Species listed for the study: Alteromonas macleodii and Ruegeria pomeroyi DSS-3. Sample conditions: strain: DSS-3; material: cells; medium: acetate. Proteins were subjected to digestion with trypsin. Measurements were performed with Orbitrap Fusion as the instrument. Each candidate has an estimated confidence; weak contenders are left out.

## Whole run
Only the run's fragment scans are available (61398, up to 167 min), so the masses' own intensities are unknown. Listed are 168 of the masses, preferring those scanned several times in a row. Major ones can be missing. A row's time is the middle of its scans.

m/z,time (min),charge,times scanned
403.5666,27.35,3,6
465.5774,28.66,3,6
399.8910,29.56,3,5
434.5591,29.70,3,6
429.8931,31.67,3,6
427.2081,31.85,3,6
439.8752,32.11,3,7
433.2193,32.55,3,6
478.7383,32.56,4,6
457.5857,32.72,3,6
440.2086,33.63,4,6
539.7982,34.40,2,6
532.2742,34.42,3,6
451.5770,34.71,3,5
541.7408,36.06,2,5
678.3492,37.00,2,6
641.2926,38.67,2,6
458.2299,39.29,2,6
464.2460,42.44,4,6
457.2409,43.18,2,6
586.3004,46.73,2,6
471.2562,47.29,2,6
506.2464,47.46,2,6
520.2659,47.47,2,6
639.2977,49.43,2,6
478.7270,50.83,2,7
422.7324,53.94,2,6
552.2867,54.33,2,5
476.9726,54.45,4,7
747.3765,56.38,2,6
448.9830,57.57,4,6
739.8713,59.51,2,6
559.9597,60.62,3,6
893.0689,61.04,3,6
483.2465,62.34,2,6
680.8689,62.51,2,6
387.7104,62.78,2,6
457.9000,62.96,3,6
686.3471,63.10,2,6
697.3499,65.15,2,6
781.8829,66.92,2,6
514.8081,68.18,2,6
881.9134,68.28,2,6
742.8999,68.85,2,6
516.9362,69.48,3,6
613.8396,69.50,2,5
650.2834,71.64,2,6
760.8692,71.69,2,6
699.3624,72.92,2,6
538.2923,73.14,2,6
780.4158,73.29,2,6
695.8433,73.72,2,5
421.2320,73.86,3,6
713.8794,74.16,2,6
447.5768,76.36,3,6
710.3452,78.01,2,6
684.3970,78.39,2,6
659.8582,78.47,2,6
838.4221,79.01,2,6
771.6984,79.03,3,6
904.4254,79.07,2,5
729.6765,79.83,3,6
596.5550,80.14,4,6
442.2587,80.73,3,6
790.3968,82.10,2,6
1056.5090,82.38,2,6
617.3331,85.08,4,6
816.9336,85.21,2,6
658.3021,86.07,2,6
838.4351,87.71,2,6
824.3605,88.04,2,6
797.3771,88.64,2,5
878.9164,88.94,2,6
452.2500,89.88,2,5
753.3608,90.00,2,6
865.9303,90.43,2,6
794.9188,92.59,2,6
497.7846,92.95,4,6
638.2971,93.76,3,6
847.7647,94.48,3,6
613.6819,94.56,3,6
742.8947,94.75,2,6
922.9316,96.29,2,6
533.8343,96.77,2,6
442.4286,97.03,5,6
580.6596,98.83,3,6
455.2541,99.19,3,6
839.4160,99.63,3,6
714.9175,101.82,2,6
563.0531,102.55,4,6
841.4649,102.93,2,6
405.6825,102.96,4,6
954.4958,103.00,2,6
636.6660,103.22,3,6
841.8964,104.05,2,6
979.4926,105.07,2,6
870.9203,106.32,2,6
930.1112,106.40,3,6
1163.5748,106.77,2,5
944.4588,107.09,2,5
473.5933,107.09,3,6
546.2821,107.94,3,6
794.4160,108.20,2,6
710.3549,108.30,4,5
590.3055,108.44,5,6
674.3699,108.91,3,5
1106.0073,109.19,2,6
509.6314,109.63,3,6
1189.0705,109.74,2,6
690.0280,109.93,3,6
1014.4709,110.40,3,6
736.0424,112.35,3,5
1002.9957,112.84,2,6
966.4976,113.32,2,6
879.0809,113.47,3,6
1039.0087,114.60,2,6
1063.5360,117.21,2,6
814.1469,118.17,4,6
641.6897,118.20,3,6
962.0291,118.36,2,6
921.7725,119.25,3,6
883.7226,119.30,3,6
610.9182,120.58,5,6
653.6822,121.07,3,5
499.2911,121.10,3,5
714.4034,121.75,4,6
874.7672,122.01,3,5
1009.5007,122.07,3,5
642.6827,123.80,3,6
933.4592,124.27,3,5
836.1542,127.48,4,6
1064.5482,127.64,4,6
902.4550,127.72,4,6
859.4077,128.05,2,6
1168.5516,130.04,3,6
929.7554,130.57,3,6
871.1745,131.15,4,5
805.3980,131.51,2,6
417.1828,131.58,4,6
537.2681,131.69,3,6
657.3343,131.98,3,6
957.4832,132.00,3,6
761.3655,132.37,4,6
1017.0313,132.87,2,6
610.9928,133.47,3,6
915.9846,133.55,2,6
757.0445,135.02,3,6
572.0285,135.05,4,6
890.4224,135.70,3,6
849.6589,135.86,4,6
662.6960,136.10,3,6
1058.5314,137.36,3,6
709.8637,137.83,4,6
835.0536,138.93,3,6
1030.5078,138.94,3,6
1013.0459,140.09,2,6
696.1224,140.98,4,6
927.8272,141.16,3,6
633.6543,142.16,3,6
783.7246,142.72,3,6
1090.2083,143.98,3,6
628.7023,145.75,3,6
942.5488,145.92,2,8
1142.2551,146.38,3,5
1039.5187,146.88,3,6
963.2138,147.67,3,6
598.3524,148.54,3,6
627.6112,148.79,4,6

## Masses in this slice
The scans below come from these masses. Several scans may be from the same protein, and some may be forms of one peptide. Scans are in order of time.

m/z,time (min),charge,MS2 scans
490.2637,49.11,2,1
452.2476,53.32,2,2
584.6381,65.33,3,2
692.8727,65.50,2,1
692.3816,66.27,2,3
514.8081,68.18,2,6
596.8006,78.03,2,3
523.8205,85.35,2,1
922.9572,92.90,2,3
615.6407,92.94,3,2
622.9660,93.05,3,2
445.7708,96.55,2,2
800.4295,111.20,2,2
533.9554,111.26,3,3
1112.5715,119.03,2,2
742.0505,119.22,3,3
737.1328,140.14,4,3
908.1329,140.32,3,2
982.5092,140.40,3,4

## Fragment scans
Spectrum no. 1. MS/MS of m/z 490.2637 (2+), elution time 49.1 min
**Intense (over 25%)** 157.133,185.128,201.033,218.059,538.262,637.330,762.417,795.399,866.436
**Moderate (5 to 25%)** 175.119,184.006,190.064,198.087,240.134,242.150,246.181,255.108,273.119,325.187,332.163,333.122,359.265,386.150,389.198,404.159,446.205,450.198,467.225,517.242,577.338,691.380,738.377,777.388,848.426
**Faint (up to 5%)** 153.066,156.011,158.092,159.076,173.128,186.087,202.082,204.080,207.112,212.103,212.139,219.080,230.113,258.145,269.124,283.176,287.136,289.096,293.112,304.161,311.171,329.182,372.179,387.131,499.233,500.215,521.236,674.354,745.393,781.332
Marked peaks: 175.119 -> y1 +R, 304.161 -> y2 +E, 467.225 -> y3 +Y, 538.262 -> y4 +A, 637.330 -> y5 +V, 738.377 -> y6 +T, 795.399 -> y7 +G, 866.436 -> y8 +A, 185.128 -> b2 +LA, 242.150 -> b3 +G, 158.092 -> y1-NH3, 287.136 -> y2-NH3, 450.198 -> y3-NH3, 521.236 -> y4-NH3, 777.388 -> y7-H2O, 389.198 -> y7-H2O^2, 848.426 -> y8-H2O, 325.187 -> b4-H2O, 157.133 -> a2, 159.076 -> internal-GT, 212.103 -> internal-AGT-H2O, 230.113 -> internal-AGT, 240.134 -> internal-GTV-H2O, 258.145 -> internal-GTV, 293.112 -> internal-YE, 329.182 -> internal-AGTV
Leading candidate: LAGTVAYER - 0.99
Looks chimeric with: GC[Carbamidomethyl]ANSMLVK/2 at m/z 490.24, with 218.059 -> b2, 246.181 -> y2, 289.096 -> b3, 359.265 -> y3, 577.338 -> y5, 691.380 -> y6, 762.417 -> y7

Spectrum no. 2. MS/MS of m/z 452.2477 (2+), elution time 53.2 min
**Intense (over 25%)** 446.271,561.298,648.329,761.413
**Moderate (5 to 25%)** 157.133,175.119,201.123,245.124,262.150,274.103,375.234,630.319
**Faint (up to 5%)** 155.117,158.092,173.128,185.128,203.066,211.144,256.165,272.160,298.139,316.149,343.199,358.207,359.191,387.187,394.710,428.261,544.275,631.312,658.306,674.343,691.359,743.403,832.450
Marked peaks: 175.119 -> y1 +R, 262.150 -> y2 +S, 375.234 -> y3 +I, 446.271 -> y4 +A, 561.298 -> y5 +D, 648.329 -> y6 +S, 761.413 -> y7 +I, 832.450 -> y8 +A, 256.165 -> b3 +AAI, 343.199 -> b4 +S, 158.092 -> y1-NH3, 245.124 -> y2-NH3, 358.207 -> y3-NH3, 428.261 -> y4-H2O, 544.275 -> y5-NH3, 630.319 -> y6-H2O, 743.403 -> y7-H2O, 157.133 -> internal-AI-CO, 173.128 -> internal-IS-CO, 185.128 -> internal-AI, 201.123 -> internal-IS, 203.066 -> internal-SD, 272.160 -> internal-AIS, 274.103 -> internal-SDA, 298.139 -> internal-ISD-H2O, 316.149 -> internal-ISD, 387.187 -> internal-AISD
Leading candidate: AAISDAISR - 0.99

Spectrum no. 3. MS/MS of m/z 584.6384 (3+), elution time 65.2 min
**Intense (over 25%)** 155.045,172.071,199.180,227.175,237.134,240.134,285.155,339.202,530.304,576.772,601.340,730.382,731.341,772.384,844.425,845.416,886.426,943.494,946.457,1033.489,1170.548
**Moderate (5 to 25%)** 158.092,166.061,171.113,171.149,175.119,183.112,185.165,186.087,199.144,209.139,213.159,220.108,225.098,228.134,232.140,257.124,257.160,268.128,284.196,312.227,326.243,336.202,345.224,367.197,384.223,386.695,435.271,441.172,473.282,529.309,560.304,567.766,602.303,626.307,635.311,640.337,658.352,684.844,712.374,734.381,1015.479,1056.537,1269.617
Marked peaks: 175.119 -> y1 +R, 232.140 -> y2 +G, 345.224 -> y3 +L, 473.282 -> y4 +Q, 530.304 -> y5 +G, 601.340 -> y6 +A, 730.382 -> y7 +E, 845.416 -> y8 +D, 946.457 -> y9 +T, 1033.489 -> y10 +S, 1170.548 -> y11 +H, 1269.617 -> y12 +V, 635.311 -> y12^2, 684.844 -> y13^2 +V, 734.381 -> y14^2 +V, 172.071 -> b2 +GN, 285.155 -> b3 +I, 384.223 -> b4 +V, 158.092 -> y1-NH3, 712.374 -> y7-H2O, 1015.479 -> y10-H2O, 576.772 -> y11-H2O^2, 626.307 -> y12-H2O^2, 155.045 -> b2-NH3, 268.128 -> b3-NH3, 367.197 -> b4-NH3, 257.160 -> a3, 171.113 -> internal-LG, 171.149 -> internal-VV-CO, 185.165 -> internal-IV-CO, 186.087 -> internal-GQ, 199.144 -> internal-VV, 209.139 -> internal-VH-CO, 213.159 -> internal-IV, 225.098 -> internal-HS, 228.134 -> internal-NI, 237.134 -> internal-VH, 257.124 -> internal-AGQ, 312.227 -> internal-IVV, 336.202 -> internal-VVH, 435.271 -> internal-VVVH, 441.172 -> internal-HSTD
Leading candidate: GNIVVVHSTDEAGQLGR - 0.99

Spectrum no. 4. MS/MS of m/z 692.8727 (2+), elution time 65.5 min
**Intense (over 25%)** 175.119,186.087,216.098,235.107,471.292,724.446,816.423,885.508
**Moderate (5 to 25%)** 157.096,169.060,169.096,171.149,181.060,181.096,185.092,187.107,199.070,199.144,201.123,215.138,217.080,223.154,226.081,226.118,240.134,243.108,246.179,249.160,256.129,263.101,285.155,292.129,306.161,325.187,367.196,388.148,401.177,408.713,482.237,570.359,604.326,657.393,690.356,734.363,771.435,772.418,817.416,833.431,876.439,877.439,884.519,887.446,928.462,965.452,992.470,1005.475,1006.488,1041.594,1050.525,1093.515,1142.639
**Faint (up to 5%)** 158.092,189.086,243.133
Marked peaks: 246.179 -> y2 +VK, 471.292 -> y4 +PQ, 570.359 -> y5 +V, 657.393 -> y6 +S, 772.418 -> y7 +N[Deamidated], 885.508 -> y8 +I, 1041.594 -> y10 +GV, 216.098 -> b2 +SQ, 401.177 -> b4 +QG, 199.070 -> b2-NH3, 482.237 -> b5-H2O, 285.155 -> internal-QGV, 325.187 -> internal-VPQ
Leading candidate: SQQGVIN[Deamidated]SVPQVK - 0.98

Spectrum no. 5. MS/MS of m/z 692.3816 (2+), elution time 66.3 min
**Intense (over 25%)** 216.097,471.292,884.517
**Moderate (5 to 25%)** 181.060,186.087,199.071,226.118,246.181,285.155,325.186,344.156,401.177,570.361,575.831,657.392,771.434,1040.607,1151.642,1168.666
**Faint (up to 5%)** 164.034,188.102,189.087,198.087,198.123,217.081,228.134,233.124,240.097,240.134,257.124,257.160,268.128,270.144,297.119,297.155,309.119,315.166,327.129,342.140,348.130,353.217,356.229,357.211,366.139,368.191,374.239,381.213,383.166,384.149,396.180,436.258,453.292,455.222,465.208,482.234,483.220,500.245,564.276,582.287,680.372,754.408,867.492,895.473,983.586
Relative to scan 4, this peptide measures about 0.98 Da lighter. Recurring here: scan 4's b2, b4, y2, y4, y5 and y6. Moved by the same mass: scan 4's y7 to 771.434, y8 to 884.517, y10 to 1040.607.
Marked peaks: 246.181 -> y2 +VK, 374.239 -> y3 +Q, 471.292 -> y4 +P, 570.361 -> y5 +V, 657.392 -> y6 +S, 771.434 -> y7 +N, 884.517 -> y8 +I, 983.586 -> y9 +V, 1040.607 -> y10 +G, 1168.666 -> y11 +Q, 216.097 -> b2 +SQ, 344.156 -> b3 +Q, 401.177 -> b4 +G, 500.245 -> b5 +V, 356.229 -> y3-H2O, 357.211 -> y3-NH3, 754.408 -> y7-NH3, 867.492 -> y8-NH3, 1151.642 -> y11-NH3, 575.831 -> y11-H2O^2, 198.087 -> b2-H2O, 199.071 -> b2-NH3, 327.129 -> b3-NH3, 383.166 -> b4-H2O, 384.149 -> b4-NH3, 482.234 -> b5-H2O, 483.220 -> b5-NH3, 188.102 -> a2, 186.087 -> internal-QG, 198.123 -> internal-PQ-CO, 226.118 -> internal-PQ, 228.134 -> internal-IN, 257.124 -> internal-QQ, 285.155 -> internal-QGV, 297.155 -> internal-INS-H2O, 315.166 -> internal-INS, 325.186 -> internal-VPQ
Leading candidate: SQQGVINSVPQVK - 0.99

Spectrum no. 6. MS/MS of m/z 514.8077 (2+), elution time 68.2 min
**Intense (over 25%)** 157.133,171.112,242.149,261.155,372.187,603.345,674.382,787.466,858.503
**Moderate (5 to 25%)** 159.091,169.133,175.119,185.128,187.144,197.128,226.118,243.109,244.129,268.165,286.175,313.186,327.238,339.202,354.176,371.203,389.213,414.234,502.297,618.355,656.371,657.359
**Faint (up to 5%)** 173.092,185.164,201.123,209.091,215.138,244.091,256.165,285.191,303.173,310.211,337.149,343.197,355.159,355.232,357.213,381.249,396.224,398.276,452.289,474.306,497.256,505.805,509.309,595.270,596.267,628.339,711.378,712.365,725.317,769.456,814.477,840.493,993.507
Marked peaks: 261.155 -> y2 +NK, 389.213 -> y3 +Q, 502.297 -> y4 +I, 603.345 -> y5 +T, 674.382 -> y6 +A, 787.466 -> y7 +I, 858.503 -> y8 +A, 171.112 -> b2 +GL, 242.149 -> b3 +A, 355.232 -> b4 +I, 244.129 -> y2-NH3, 371.203 -> y3-H2O, 372.187 -> y3-NH3, 656.371 -> y6-H2O, 657.359 -> y6-NH3, 769.456 -> y7-H2O, 840.493 -> y8-H2O, 509.309 -> b6-H2O, 327.238 -> a4, 505.805 -> precursor-H2O^2, 157.133 -> internal-LA-CO, 173.092 -> internal-AT, 185.128 -> internal-LA, 187.144 -> internal-TI-CO, 197.128 -> internal-TI-H2O, 215.138 -> internal-TI, 243.109 -> internal-QN, 256.165 -> internal-AIA, 268.165 -> internal-IAT-H2O, 286.175 -> internal-IAT, 343.197 -> internal-TIQ, 357.213 -> internal-AIAT, 414.234 -> internal-ATIQ
Leading candidate: GLAIATIQNK - 0.99

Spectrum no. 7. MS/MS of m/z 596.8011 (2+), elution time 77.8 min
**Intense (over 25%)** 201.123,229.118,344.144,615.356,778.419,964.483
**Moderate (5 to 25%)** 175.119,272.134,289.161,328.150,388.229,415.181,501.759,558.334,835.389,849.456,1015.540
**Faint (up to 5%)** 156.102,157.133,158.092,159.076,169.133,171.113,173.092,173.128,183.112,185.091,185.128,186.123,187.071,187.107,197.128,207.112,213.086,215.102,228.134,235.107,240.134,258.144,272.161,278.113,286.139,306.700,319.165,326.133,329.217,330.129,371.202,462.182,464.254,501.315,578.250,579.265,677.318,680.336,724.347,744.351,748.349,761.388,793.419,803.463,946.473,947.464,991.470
Marked peaks: 175.119 -> y1 +R, 289.161 -> y2 +N, 388.229 -> y3 +V, 501.315 -> y4 +L, 558.334 -> y5 +G, 615.356 -> y6 +G, 778.419 -> y7 +Y, 849.456 -> y8 +A, 964.483 -> y9 +D, 229.118 -> b2 +DI, 344.144 -> b3 +D, 415.181 -> b4 +A, 578.250 -> b5 +Y, 158.092 -> y1-NH3, 272.134 -> y2-NH3, 371.202 -> y3-NH3, 761.388 -> y7-NH3, 946.473 -> y9-H2O, 947.464 -> y9-NH3, 326.133 -> b3-H2O, 201.123 -> a2, 159.076 -> internal-DA-CO, 171.113 -> internal-GL, 187.071 -> internal-DA, 207.112 -> internal-AY-CO, 228.134 -> internal-GGL, 235.107 -> internal-AY, 278.113 -> internal-YGG
Leading candidate: DIDAYGGLVNR - 0.99

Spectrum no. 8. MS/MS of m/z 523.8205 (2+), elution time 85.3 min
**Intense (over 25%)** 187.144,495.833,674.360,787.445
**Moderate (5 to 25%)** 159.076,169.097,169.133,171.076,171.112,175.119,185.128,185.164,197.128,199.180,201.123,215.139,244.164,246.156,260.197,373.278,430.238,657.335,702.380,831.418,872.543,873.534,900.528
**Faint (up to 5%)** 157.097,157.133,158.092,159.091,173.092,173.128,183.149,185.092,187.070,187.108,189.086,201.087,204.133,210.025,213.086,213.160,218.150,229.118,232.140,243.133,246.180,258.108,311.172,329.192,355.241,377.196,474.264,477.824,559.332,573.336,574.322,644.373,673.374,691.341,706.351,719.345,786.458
Marked peaks: 260.197 -> y2 +IK, 373.278 -> y3 +L, 355.241 -> b3 +RVV, 559.332 -> b5 +FG, 674.360 -> b6 +D, 787.445 -> b7 +L, 900.528 -> b8 +I, 657.335 -> b6-NH3
Leading candidate: RVVFGDLIK - 0.99

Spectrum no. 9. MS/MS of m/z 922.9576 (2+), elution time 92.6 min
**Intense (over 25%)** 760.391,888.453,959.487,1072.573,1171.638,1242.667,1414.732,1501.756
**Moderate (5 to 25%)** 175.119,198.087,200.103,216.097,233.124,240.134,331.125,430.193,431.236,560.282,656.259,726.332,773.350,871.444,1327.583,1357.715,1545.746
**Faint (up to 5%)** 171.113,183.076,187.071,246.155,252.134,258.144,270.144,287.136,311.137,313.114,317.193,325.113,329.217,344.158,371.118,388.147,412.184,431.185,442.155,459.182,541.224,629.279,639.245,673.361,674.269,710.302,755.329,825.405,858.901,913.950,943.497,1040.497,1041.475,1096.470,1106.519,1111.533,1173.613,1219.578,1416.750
Marked peaks: 175.119 -> y1 +R, 246.155 -> y2 +A, 317.193 -> y3 +A, 431.236 -> y4 +N, 560.282 -> y5 +E, 673.361 -> y6 +L, 760.391 -> y7 +S, 888.453 -> y8 +Q, 959.487 -> y9 +A, 1072.573 -> y10 +L, 1171.638 -> y11 +V, 1242.667 -> y12 +A, 1357.715 -> y13 +D, 1414.732 -> y14 +G, 1501.756 -> y15 +S, 216.097 -> b3 +GSA, 344.158 -> b4 +Q, 431.185 -> b5 +S, 674.269 -> b8 +GDA, 773.350 -> b9 +V, 198.087 -> b3-H2O, 656.259 -> b8-H2O, 755.329 -> b9-H2O, 913.950 -> precursor-H2O^2, 171.113 -> internal-AV, 187.071 -> internal-DA, 200.103 -> internal-AQ, 287.136 -> internal-SAQ, 331.125 -> internal-SGDA, 388.147 -> internal-QSGD
Leading candidate: GSAQSGDAVLAQSLENAAR - 0.99

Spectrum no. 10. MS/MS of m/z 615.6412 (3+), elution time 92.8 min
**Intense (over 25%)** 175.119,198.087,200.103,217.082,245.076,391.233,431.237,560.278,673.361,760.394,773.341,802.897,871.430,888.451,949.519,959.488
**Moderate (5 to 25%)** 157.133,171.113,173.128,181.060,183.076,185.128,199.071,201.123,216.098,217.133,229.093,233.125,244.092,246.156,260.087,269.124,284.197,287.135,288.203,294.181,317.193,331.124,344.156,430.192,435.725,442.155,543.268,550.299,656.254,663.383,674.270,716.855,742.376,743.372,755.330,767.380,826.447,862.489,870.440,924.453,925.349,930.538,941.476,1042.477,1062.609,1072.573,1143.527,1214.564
The same neutral mass as scan 9, at another charge and at about the same time. Recurring here: scan 9's y3, y4, y5, y6, y7, y8, y9 and y10.
Marked peaks: 175.119 -> y1 +R, 246.156 -> y2 +A, 317.193 -> y3 +A, 431.237 -> y4 +N, 560.278 -> y5 +E, 673.361 -> y6 +L, 760.394 -> y7 +S, 888.451 -> y8 +Q, 959.488 -> y9 +A, 1072.573 -> y10 +L, 216.098 -> b3 +GSA, 344.156 -> b4 +Q, 674.270 -> b8, 773.341 -> b9 +V, 742.376 -> y7-H2O, 743.372 -> y7-NH3, 870.440 -> y8-H2O, 871.430 -> y8-NH3, 435.725 -> y8-H2O^2, 941.476 -> y9-H2O, 198.087 -> b3-H2O, 755.330 -> b9-H2O, 157.133 -> internal-LA-CO, 171.113 -> internal-AV, 173.128 -> internal-SL-CO, 185.128 -> internal-LA, 200.103 -> internal-AQ, 201.123 -> internal-SL, 244.092 -> internal-EN, 260.087 -> internal-SGD, 269.124 -> internal-SAQ-H2O, 284.197 -> internal-AVL, 287.135 -> internal-SAQ, 331.124 -> internal-SGDA
Leading candidate: GSAQSGDAVLAQSLENAAR - 0.99

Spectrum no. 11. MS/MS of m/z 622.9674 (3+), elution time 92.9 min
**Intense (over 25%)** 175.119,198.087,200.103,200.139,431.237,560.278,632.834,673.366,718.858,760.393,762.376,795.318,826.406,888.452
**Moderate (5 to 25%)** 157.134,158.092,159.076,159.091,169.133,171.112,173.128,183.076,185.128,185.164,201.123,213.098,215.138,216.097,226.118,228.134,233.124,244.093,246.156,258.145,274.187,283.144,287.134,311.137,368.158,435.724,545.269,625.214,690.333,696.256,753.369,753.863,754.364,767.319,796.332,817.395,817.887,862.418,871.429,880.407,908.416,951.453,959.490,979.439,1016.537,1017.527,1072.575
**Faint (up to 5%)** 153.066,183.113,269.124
Against scan 10, this peptide measures about 21.98 Da heavier. Recurring here: scan 10's y2, y4, y5, y6, y7, y8, y9 and y10. Moved by the same mass: that scan's b8 to 696.256, b9 to 795.318.
Marked peaks: 175.119 -> y1 +R, 246.156 -> y2 +A, 431.237 -> y4 +NA, 560.278 -> y5 +E, 673.366 -> y6 +L, 760.393 -> y7 +S, 888.452 -> y8 +Q, 959.490 -> y9 +A, 1072.575 -> y10 +L, 718.858 -> y14^2, 762.376 -> y15^2 +S, 826.406 -> y16^2 +Q, 216.097 -> b3 +GSA, 625.214 -> b7, 696.256 -> b8 +A, 795.318 -> b9 +V, 908.416 -> b10 +L, 979.439 -> b11 +A, 158.092 -> y1-NH3, 871.429 -> y8-NH3, 435.724 -> y8-H2O^2, 753.369 -> y15-H2O^2, 753.863 -> y15-NH3^2, 817.395 -> y16-H2O^2, 817.887 -> y16-NH3^2, 198.087 -> b3-H2O, 880.407 -> a10, 951.453 -> a11, 157.134 -> internal-LA-CO, 159.076 -> internal-SA, 171.112 -> internal-AV, 173.128 -> internal-SL-CO, 183.113 -> internal-SL-H2O, 185.128 -> internal-LA, 200.103 -> internal-AQ, 201.123 -> internal-SL, 244.093 -> internal-EN, 269.124 -> internal-SAQ-H2O, 287.134 -> internal-SAQ, 754.364 -> y15-NH3^2+i
Leading candidate: GSAQSGDAVLAQSLENAAR + a sodium ion in place of a proton (+21.982 Da) (site open) - 0.90

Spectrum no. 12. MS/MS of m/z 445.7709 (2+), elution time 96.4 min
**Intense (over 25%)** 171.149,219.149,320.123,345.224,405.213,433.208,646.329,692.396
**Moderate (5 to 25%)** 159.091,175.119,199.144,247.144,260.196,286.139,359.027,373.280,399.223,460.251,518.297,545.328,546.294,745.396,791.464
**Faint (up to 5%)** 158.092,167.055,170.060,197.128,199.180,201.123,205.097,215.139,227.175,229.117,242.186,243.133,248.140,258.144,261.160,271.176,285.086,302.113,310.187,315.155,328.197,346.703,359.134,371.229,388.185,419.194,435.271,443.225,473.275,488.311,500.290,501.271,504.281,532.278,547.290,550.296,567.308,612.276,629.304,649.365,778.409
Compared with scan 8, this peptide measures about 156.10 Da lighter. Recurring here: that scan's y2 and y3. Shifted by that mass: scan 8's b3 to 199.144 (b2 here).
Marked peaks: 260.196 -> y2 +IK, 373.280 -> y3 +L, 488.311 -> y4 +D, 545.328 -> y5 +G, 692.396 -> y6 +F, 346.703 -> y6^2, 791.464 -> y7 +V, 199.144 -> b2 +VV, 242.186 -> y2-H2O, 171.149 -> a2, 286.139 -> internal-GDL, 320.123 -> internal-FGD, 399.223 -> internal-GDLI, 419.194 -> internal-VFGD, 433.208 -> internal-FGDL
Leading candidate: VVFGDLIK - 0.99
Looks chimeric with: LEVDLFR/2 at m/z 446.25, with 175.119 -> y1, 243.133 -> b2, 435.271 -> y3, 550.296 -> y4, 649.365 -> y5, 778.409 -> y6

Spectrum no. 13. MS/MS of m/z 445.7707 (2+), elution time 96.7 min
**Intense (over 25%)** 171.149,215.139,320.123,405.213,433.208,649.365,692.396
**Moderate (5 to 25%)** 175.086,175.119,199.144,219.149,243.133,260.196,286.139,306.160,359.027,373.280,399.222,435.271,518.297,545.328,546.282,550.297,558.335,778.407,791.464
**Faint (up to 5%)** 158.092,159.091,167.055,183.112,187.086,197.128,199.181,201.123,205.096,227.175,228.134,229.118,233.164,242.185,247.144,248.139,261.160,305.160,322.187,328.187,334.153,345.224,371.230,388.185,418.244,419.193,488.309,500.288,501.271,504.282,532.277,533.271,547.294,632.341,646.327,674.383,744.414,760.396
The same precursor as scan 12 and at about the same time. Shared peaks include that scan's b2, y2, y3, y4, y5, y6 and y7.
Marked peaks: 260.196 -> y2 +IK, 373.280 -> y3 +L, 488.309 -> y4 +D, 545.328 -> y5 +G, 692.396 -> y6 +F, 791.464 -> y7 +V, 199.144 -> b2 +VV, 242.185 -> y2-H2O, 674.383 -> y6-H2O, 171.149 -> a2, 286.139 -> internal-GDL, 320.123 -> internal-FGD, 399.222 -> internal-GDLI, 419.193 -> internal-VFGD, 433.208 -> internal-FGDL
Leading candidate: VVFGDLIK - 0.99
Looks chimeric with: LEVDLFR/2 at m/z 446.25, with 175.119 -> y1, 243.133 -> b2, 322.187 -> y2, 435.271 -> y3, 550.297 -> y4, 649.365 -> y5, 778.407 -> y6

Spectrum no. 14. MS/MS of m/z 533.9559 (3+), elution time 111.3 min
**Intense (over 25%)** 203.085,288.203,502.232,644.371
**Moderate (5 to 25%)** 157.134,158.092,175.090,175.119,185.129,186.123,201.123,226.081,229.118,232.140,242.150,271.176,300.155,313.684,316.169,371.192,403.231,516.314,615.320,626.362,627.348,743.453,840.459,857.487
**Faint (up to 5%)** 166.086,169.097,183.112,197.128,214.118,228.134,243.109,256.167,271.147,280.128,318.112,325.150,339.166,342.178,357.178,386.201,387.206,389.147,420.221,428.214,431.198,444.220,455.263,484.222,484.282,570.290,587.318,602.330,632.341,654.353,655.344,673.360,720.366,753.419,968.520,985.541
Marked peaks: 175.119 -> y1 +R, 288.203 -> y2 +L, 403.231 -> y3 +D, 516.314 -> y4 +I, 644.371 -> y5 +Q, 857.487 -> y7 +NV, 985.541 -> y8 +Q, 203.085 -> b2 +MA, 316.169 -> b3 +I, 387.206 -> b4 +A, 502.232 -> b5 +D, 615.320 -> b6 +L, 158.092 -> y1-NH3, 271.176 -> y2-NH3, 386.201 -> y3-NH3, 626.362 -> y5-H2O, 627.348 -> y5-NH3, 313.684 -> y5-H2O^2, 840.459 -> y7-NH3, 968.520 -> y8-NH3, 484.222 -> b5-H2O, 175.090 -> a2, 587.318 -> a6, 157.134 -> internal-AI-CO, 185.129 -> internal-AI, 186.123 -> internal-NV-CO, 201.123 -> internal-DL-CO, 214.118 -> internal-NV, 228.134 -> internal-VQ, 229.118 -> internal-DL, 242.150 -> internal-LQ, 243.109 -> internal-QN, 256.167 -> internal-AIA, 300.155 -> internal-IAD, 342.178 -> internal-QNV, 357.178 -> internal-DLQ, 371.192 -> internal-AIAD, 428.214 -> internal-ADLQ, 455.263 -> internal-LQNV
Leading candidate: MAIADLQNVQIDLR - 0.99

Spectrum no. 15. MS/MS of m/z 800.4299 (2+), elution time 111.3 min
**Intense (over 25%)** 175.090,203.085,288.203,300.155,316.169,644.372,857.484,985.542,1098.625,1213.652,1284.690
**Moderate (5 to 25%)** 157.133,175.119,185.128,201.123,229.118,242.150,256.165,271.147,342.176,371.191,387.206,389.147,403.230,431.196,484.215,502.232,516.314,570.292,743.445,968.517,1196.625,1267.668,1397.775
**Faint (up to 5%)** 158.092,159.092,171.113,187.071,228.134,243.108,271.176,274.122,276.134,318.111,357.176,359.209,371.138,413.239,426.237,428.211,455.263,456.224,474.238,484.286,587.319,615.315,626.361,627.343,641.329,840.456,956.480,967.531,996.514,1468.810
The same neutral mass as scan 14, at another charge and at about the same time. Shared peaks include scan 14's b6, y1, y2, y3, y4, y5, y7 and y8.
Marked peaks: 175.119 -> y1 +R, 288.203 -> y2 +L, 403.230 -> y3 +D, 516.314 -> y4 +I, 644.372 -> y5 +Q, 743.445 -> y6 +V, 857.484 -> y7 +N, 985.542 -> y8 +Q, 1098.625 -> y9 +L, 1213.652 -> y10 +D, 1284.690 -> y11 +A, 1397.775 -> y12 +I, 1468.810 -> y13 +A, 203.085 -> b2 +MA, 316.169 -> b3 +I, 387.206 -> b4 +A, 502.232 -> b5 +D, 615.315 -> b6 +L, 956.480 -> b9 +QNV, 158.092 -> y1-NH3, 271.176 -> y2-NH3, 626.361 -> y5-H2O, 627.343 -> y5-NH3, 840.456 -> y7-NH3, 967.531 -> y8-H2O, 968.517 -> y8-NH3, 1196.625 -> y10-NH3, 1267.668 -> y11-NH3, 175.090 -> a2, 359.209 -> a4, 474.238 -> a5, 587.319 -> a6, 157.133 -> internal-AI-CO, 185.128 -> internal-AI, 187.071 -> internal-AD, 201.123 -> internal-DL-CO, 228.134 -> internal-VQ, 229.118 -> internal-DL, 242.150 -> internal-LQ, 243.108 -> internal-QN, 256.165 -> internal-AIA, 300.155 -> internal-IAD, 342.176 -> internal-QNV, 357.176 -> internal-DLQ, 371.191 -> internal-AIAD, 413.239 -> internal-IADL, 428.211 -> internal-ADLQ, 455.263 -> internal-LQNV
Leading candidate: MAIADLQNVQIDLR - 0.99

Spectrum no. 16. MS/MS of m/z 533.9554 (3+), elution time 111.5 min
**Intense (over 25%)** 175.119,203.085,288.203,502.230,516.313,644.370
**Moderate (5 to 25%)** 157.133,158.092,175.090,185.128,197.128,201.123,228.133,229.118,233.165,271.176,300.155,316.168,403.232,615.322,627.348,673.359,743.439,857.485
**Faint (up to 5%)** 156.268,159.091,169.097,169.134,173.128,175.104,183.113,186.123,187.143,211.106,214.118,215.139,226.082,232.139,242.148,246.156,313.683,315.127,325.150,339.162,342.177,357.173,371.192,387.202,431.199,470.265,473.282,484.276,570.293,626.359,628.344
Same neutral mass as scan 15, in a different charge state and at about the same time. Recurring here: scan 15's b6, y1, y2, y3, y4, y5, y6 and y7.
Marked peaks: 175.119 -> y1 +R, 288.203 -> y2 +L, 403.232 -> y3 +D, 516.313 -> y4 +I, 644.370 -> y5 +Q, 743.439 -> y6 +V, 857.485 -> y7 +N, 203.085 -> b2 +MA, 316.168 -> b3 +I, 387.202 -> b4 +A, 502.230 -> b5 +D, 615.322 -> b6 +L, 158.092 -> y1-NH3, 271.176 -> y2-NH3, 626.359 -> y5-H2O, 627.348 -> y5-NH3, 313.683 -> y5-H2O^2, 175.090 -> a2, 157.133 -> internal-AI-CO, 185.128 -> internal-AI, 186.123 -> internal-NV-CO, 201.123 -> internal-DL-CO, 214.118 -> internal-NV, 228.133 -> internal-VQ, 229.118 -> internal-DL, 242.148 -> internal-LQ, 300.155 -> internal-IAD, 342.177 -> internal-QNV, 357.173 -> internal-DLQ, 371.192 -> internal-AIAD
Leading candidate: MAIADLQNVQIDLR - 0.99

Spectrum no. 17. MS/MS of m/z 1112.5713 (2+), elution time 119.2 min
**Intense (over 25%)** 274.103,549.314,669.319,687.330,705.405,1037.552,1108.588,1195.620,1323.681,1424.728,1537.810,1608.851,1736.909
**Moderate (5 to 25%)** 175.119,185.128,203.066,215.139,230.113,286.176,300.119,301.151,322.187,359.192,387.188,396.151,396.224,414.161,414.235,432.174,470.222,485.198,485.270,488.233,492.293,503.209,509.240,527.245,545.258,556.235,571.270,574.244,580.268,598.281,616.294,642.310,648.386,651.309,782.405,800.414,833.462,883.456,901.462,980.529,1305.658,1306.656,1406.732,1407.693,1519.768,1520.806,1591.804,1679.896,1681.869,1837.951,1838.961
Marked peaks: 175.119 -> y1 +R, 322.187 -> y2 +F, 492.293 -> y4 +GI, 549.314 -> y5 +G, 648.386 -> y6 +V, 705.405 -> y7 +G, 833.462 -> y8 +Q, 980.529 -> y9 +F, 1037.552 -> y10 +G, 1108.588 -> y11 +A, 1195.620 -> y12 +S, 1323.681 -> y13 +Q, 1424.728 -> y14 +T, 1537.810 -> y15 +L, 1608.851 -> y16 +A, 1679.896 -> y17 +A, 1736.909 -> y18 +G, 1837.951 -> y19 +T, 203.066 -> b2 +SD, 274.103 -> b3 +A, 387.188 -> b4 +L, 488.233 -> b5 +T, 545.258 -> b6 +G, 616.294 -> b7 +A, 687.330 -> b8 +A, 800.414 -> b9 +L, 901.462 -> b10 +T, 1305.658 -> y13-H2O, 1306.656 -> y13-NH3, 1407.693 -> y14-NH3, 470.222 -> b5-H2O, 527.245 -> b6-H2O, 598.281 -> b7-H2O, 669.319 -> b8-H2O, 782.405 -> b9-H2O, 883.456 -> b10-H2O, 359.192 -> a4, 185.128 -> internal-AL, 215.139 -> internal-LT, 230.113 -> internal-TQ, 286.176 -> internal-ALT, 301.151 -> internal-TGAA, 414.235 -> internal-ALTQ, 1838.961 -> y19+i
Leading candidate: SDALTGAALTQSAGFQGVGGIFR - 0.99

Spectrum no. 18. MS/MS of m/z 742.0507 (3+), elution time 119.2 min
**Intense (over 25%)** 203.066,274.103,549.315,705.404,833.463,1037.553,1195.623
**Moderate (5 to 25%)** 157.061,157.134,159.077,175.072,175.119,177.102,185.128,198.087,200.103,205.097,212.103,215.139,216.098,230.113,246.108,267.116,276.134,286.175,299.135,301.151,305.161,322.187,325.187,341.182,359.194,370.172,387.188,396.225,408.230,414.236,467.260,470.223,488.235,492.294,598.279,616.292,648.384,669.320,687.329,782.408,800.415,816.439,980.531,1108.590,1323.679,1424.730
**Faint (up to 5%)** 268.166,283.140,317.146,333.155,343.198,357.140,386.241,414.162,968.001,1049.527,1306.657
Same neutral mass as scan 17, in a different charge state and at about the same time. Recurring here: scan 17's y7, y8, y9, y10, y11, y12, y13 and y14.
Marked peaks: 175.119 -> y1 +R, 322.187 -> y2 +F, 492.294 -> y4 +GI, 549.315 -> y5 +G, 648.384 -> y6 +V, 705.404 -> y7 +G, 833.463 -> y8 +Q, 980.531 -> y9 +F, 1037.553 -> y10 +G, 1108.590 -> y11 +A, 1195.623 -> y12 +S, 1323.679 -> y13 +Q, 1424.730 -> y14 +T, 203.066 -> b2 +SD, 274.103 -> b3 +A, 387.188 -> b4 +L, 488.235 -> b5 +T, 616.292 -> b7 +GA, 687.329 -> b8 +A, 800.415 -> b9 +L, 305.161 -> y2-NH3, 816.439 -> y8-NH3, 1306.657 -> y13-NH3, 470.223 -> b5-H2O, 598.279 -> b7-H2O, 669.320 -> b8-H2O, 782.408 -> b9-H2O, 175.072 -> a2, 246.108 -> a3, 359.194 -> a4, 157.134 -> internal-AL-CO, 159.077 -> internal-TG, 177.102 -> internal-GF-CO, 185.128 -> internal-AL, 198.087 -> internal-QS-H2O, 200.103 -> internal-GAA, 205.097 -> internal-GF, 212.103 -> internal-TQ-H2O, 215.139 -> internal-LT, 216.098 -> internal-QS, 230.113 -> internal-TQ, 268.166 -> internal-ALT-H2O, 276.134 -> internal-FQ, 286.175 -> internal-ALT, 299.135 -> internal-TQS-H2O, 301.151 -> internal-TGAA, 317.146 -> internal-TQS, 325.187 -> internal-LTQ-H2O, 333.155 -> internal-GFQ, 343.198 -> internal-LTQ, 414.236 -> internal-ALTQ
Leading candidate: SDALTGAALTQSAGFQGVGGIFR - 0.99

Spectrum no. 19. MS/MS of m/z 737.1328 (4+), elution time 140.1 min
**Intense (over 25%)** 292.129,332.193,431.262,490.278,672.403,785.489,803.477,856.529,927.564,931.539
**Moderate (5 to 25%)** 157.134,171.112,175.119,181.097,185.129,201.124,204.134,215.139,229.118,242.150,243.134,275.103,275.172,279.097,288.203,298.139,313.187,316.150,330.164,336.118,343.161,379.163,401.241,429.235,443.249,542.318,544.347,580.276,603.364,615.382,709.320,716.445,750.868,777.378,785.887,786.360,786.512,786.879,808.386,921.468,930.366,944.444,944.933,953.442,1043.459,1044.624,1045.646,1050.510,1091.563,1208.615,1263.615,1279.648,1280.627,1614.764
Marked peaks: 204.134 -> y2 +GK, 275.172 -> y3 +A, 332.193 -> y4 +G, 431.262 -> y5 +V, 544.347 -> y6 +L, 615.382 -> y7 +A, 672.403 -> y8 +G, 785.489 -> y9 +I, 856.529 -> y10 +A, 927.564 -> y11 +A, 292.129 -> b2 +YQ, 379.163 -> b3 +S, 785.887 -> b16^2, 953.442 -> b19^2 +YDG, 275.103 -> b2-NH3, 777.378 -> b16-NH3^2, 944.444 -> b19-H2O^2, 944.933 -> b19-NH3^2, 157.134 -> internal-LA-CO, 171.112 -> internal-IG, 185.129 -> internal-LA, 242.150 -> internal-GLA, 279.097 -> internal-YD, 313.187 -> internal-GIAA, 336.118 -> internal-YDG
Leading candidate: YQSTYGGAPHPIGGLAYDGIAAIGALVGAGK - 0.90

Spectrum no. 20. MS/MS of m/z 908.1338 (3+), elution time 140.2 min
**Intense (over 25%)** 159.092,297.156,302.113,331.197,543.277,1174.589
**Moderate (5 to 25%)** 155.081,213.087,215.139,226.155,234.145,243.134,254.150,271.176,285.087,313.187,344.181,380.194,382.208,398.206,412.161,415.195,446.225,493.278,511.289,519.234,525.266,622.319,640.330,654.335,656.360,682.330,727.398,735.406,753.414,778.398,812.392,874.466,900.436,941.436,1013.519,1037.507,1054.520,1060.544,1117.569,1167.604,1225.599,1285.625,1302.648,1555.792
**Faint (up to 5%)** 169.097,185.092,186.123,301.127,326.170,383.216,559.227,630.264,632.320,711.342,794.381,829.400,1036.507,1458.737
Marked peaks: 234.145 -> y2 +SK, 331.197 -> y3 +P, 446.225 -> y4 +D, 543.277 -> y5 +P, 656.360 -> y6 +L, 727.398 -> y7 +A, 874.466 -> y8 +F, 1060.544 -> y9 +W, 1117.569 -> y10 +G, 1174.589 -> y11 +G, 1302.648 -> y12 +Q, 1458.737 -> y14 +GV, 1555.792 -> y15 +P, 778.398 -> y15^2, 302.113 -> b2 +WD, 415.195 -> b3 +I, 711.342 -> b6 +PAQ, 812.392 -> b7 +T, 1054.520 -> b9 +LE, 1167.604 -> b10 +L, 313.187 -> y3-H2O, 525.266 -> y5-H2O, 1285.625 -> y12-NH3, 794.381 -> b7-H2O, 1036.507 -> b9-H2O, 155.081 -> internal-PG, 169.097 -> internal-PA, 185.092 -> internal-PS, 213.087 -> internal-PD, 215.139 -> internal-TL, 243.134 -> internal-LE, 254.150 -> internal-PGV, 297.156 -> internal-PAQ, 301.127 -> internal-GGW, 326.170 -> internal-DIP, 344.181 -> internal-TLE, 382.208 -> internal-PGVQ, 398.206 -> internal-PAQT, 511.289 -> internal-PAQTL, 640.330 -> internal-PAQTLE, 159.092 -> imm. W
Leading candidate: WDIPAQTLELPGVQGGWFALPDPSK - 0.99

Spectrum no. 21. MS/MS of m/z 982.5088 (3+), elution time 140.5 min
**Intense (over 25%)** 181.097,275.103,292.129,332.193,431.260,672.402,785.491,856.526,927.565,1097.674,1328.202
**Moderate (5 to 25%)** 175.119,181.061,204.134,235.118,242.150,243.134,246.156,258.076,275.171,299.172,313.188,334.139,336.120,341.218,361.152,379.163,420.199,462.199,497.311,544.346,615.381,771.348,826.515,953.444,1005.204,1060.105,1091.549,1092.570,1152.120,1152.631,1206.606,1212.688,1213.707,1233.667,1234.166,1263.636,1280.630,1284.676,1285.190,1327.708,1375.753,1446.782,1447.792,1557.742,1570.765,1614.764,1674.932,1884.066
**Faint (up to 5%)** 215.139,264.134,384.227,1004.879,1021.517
Same neutral mass as scan 19, at another charge and at about the same time. Recurring here: scan 19's y4, y5, y6, y7, y8, y9, y10 and y11.
Marked peaks: 204.134 -> y2 +GK, 275.171 -> y3 +A, 332.193 -> y4 +G, 431.260 -> y5 +V, 544.346 -> y6 +L, 615.381 -> y7 +A, 672.402 -> y8 +G, 785.491 -> y9 +I, 856.526 -> y10 +A, 927.565 -> y11 +A, 1097.674 -> y13 +GI, 1212.688 -> y14 +D, 1375.753 -> y15 +Y, 1446.782 -> y16 +A, 1884.066 -> y21, 1152.120 -> y26^2, 1233.667 -> y27^2 +Y, 1327.708 -> y29^2 +ST, 292.129 -> b2 +YQ, 379.163 -> b3 +S, 1570.765 -> b16, 953.444 -> b19^2 +YDG, 275.103 -> b2-NH3, 361.152 -> b3-H2O, 462.199 -> b4-H2O, 264.134 -> a2, 235.118 -> internal-PH, 242.150 -> internal-GLA, 299.172 -> internal-GGLA, 313.188 -> internal-GIAA, 336.120 -> internal-YDG, 341.218 -> internal-IGGL, 1152.631 -> y26^2+i, 1234.166 -> y27^2+i, 1328.202 -> y29^2+i, 1447.792 -> y16+i
Leading candidate: YQSTYGGAPHPIGGLAYDGIAAIGALVGAGK - 0.99

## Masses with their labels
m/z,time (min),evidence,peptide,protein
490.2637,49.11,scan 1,LAGTVAYER,Leucine-binding protein domain-containing protein (Q5LWE4)
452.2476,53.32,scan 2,AAISDAISR,Leucine-binding protein domain-containing protein (Q5LWE4)
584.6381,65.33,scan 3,GNIVVVHSTDEAGQLGR,Leucine-binding protein domain-containing protein (Q5LWE4)
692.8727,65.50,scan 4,SQQGVIN[Deamidated]SVPQVK,Leucine-binding protein domain-containing protein (Q5LWE4)
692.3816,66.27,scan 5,SQQGVINSVPQVK,Leucine-binding protein domain-containing protein (Q5LWE4)
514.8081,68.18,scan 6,GLAIATIQNK,Leucine-binding protein domain-containing protein (Q5LWE4)
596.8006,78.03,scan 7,DIDAYGGLVNR,nuoM
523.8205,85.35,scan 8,RVVFGDLIK,nuoM
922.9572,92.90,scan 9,GSAQSGDAVLAQSLENAAR,Leucine-binding protein domain-containing protein (Q5LWE4)
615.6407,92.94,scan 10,GSAQSGDAVLAQSLENAAR,Leucine-binding protein domain-containing protein (Q5LWE4)
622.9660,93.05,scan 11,GSAQSGDAVLAQSLENAAR with a sodium ion in place of a proton (+21.982 Da); the site is not settled,Leucine-binding protein domain-containing protein (Q5LWE4)
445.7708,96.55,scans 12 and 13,VVFGDLIK,nuoM
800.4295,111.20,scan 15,MAIADLQNVQIDLR,Leucine-binding protein domain-containing protein (Q5LWE4)
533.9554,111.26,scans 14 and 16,MAIADLQNVQIDLR,Leucine-binding protein domain-containing protein (Q5LWE4)
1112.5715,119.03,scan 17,SDALTGAALTQSAGFQGVGGIFR,Leucine-binding protein domain-containing protein (Q5LWE4)
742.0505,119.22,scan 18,SDALTGAALTQSAGFQGVGGIFR,Leucine-binding protein domain-containing protein (Q5LWE4)
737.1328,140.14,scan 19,YQSTYGGAPHPIGGLAYDGIAAIGALVGAGK,Leucine-binding protein domain-containing protein (Q5LWE4)
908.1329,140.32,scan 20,WDIPAQTLELPGVQGGWFALPDPSK,Leucine-binding protein domain-containing protein (Q5LWE4)
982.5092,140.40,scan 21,YQSTYGGAPHPIGGLAYDGIAAIGALVGAGK,Leucine-binding protein domain-containing protein (Q5LWE4)

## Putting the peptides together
- Scans 1, 2, 3, 4, 5, 6, 9, 10, 11, 14, 15, 16, 17, 18, 19, 20 and 21: 10 peptides of Leucine-binding protein domain-containing protein (SPO0398, Q5LWE4). These scans cover residues 54-86, 173-198, 203-224, 270-294, 302-355 and 365-374 of its 391 residues.
- Scans 7, 8, 12 and 13: 3 peptides of NADH dehydrogenase I, M subunit (nuoM, Q5LPT5). These scans cover residues 368-378 and 440-448 of its 513 residues.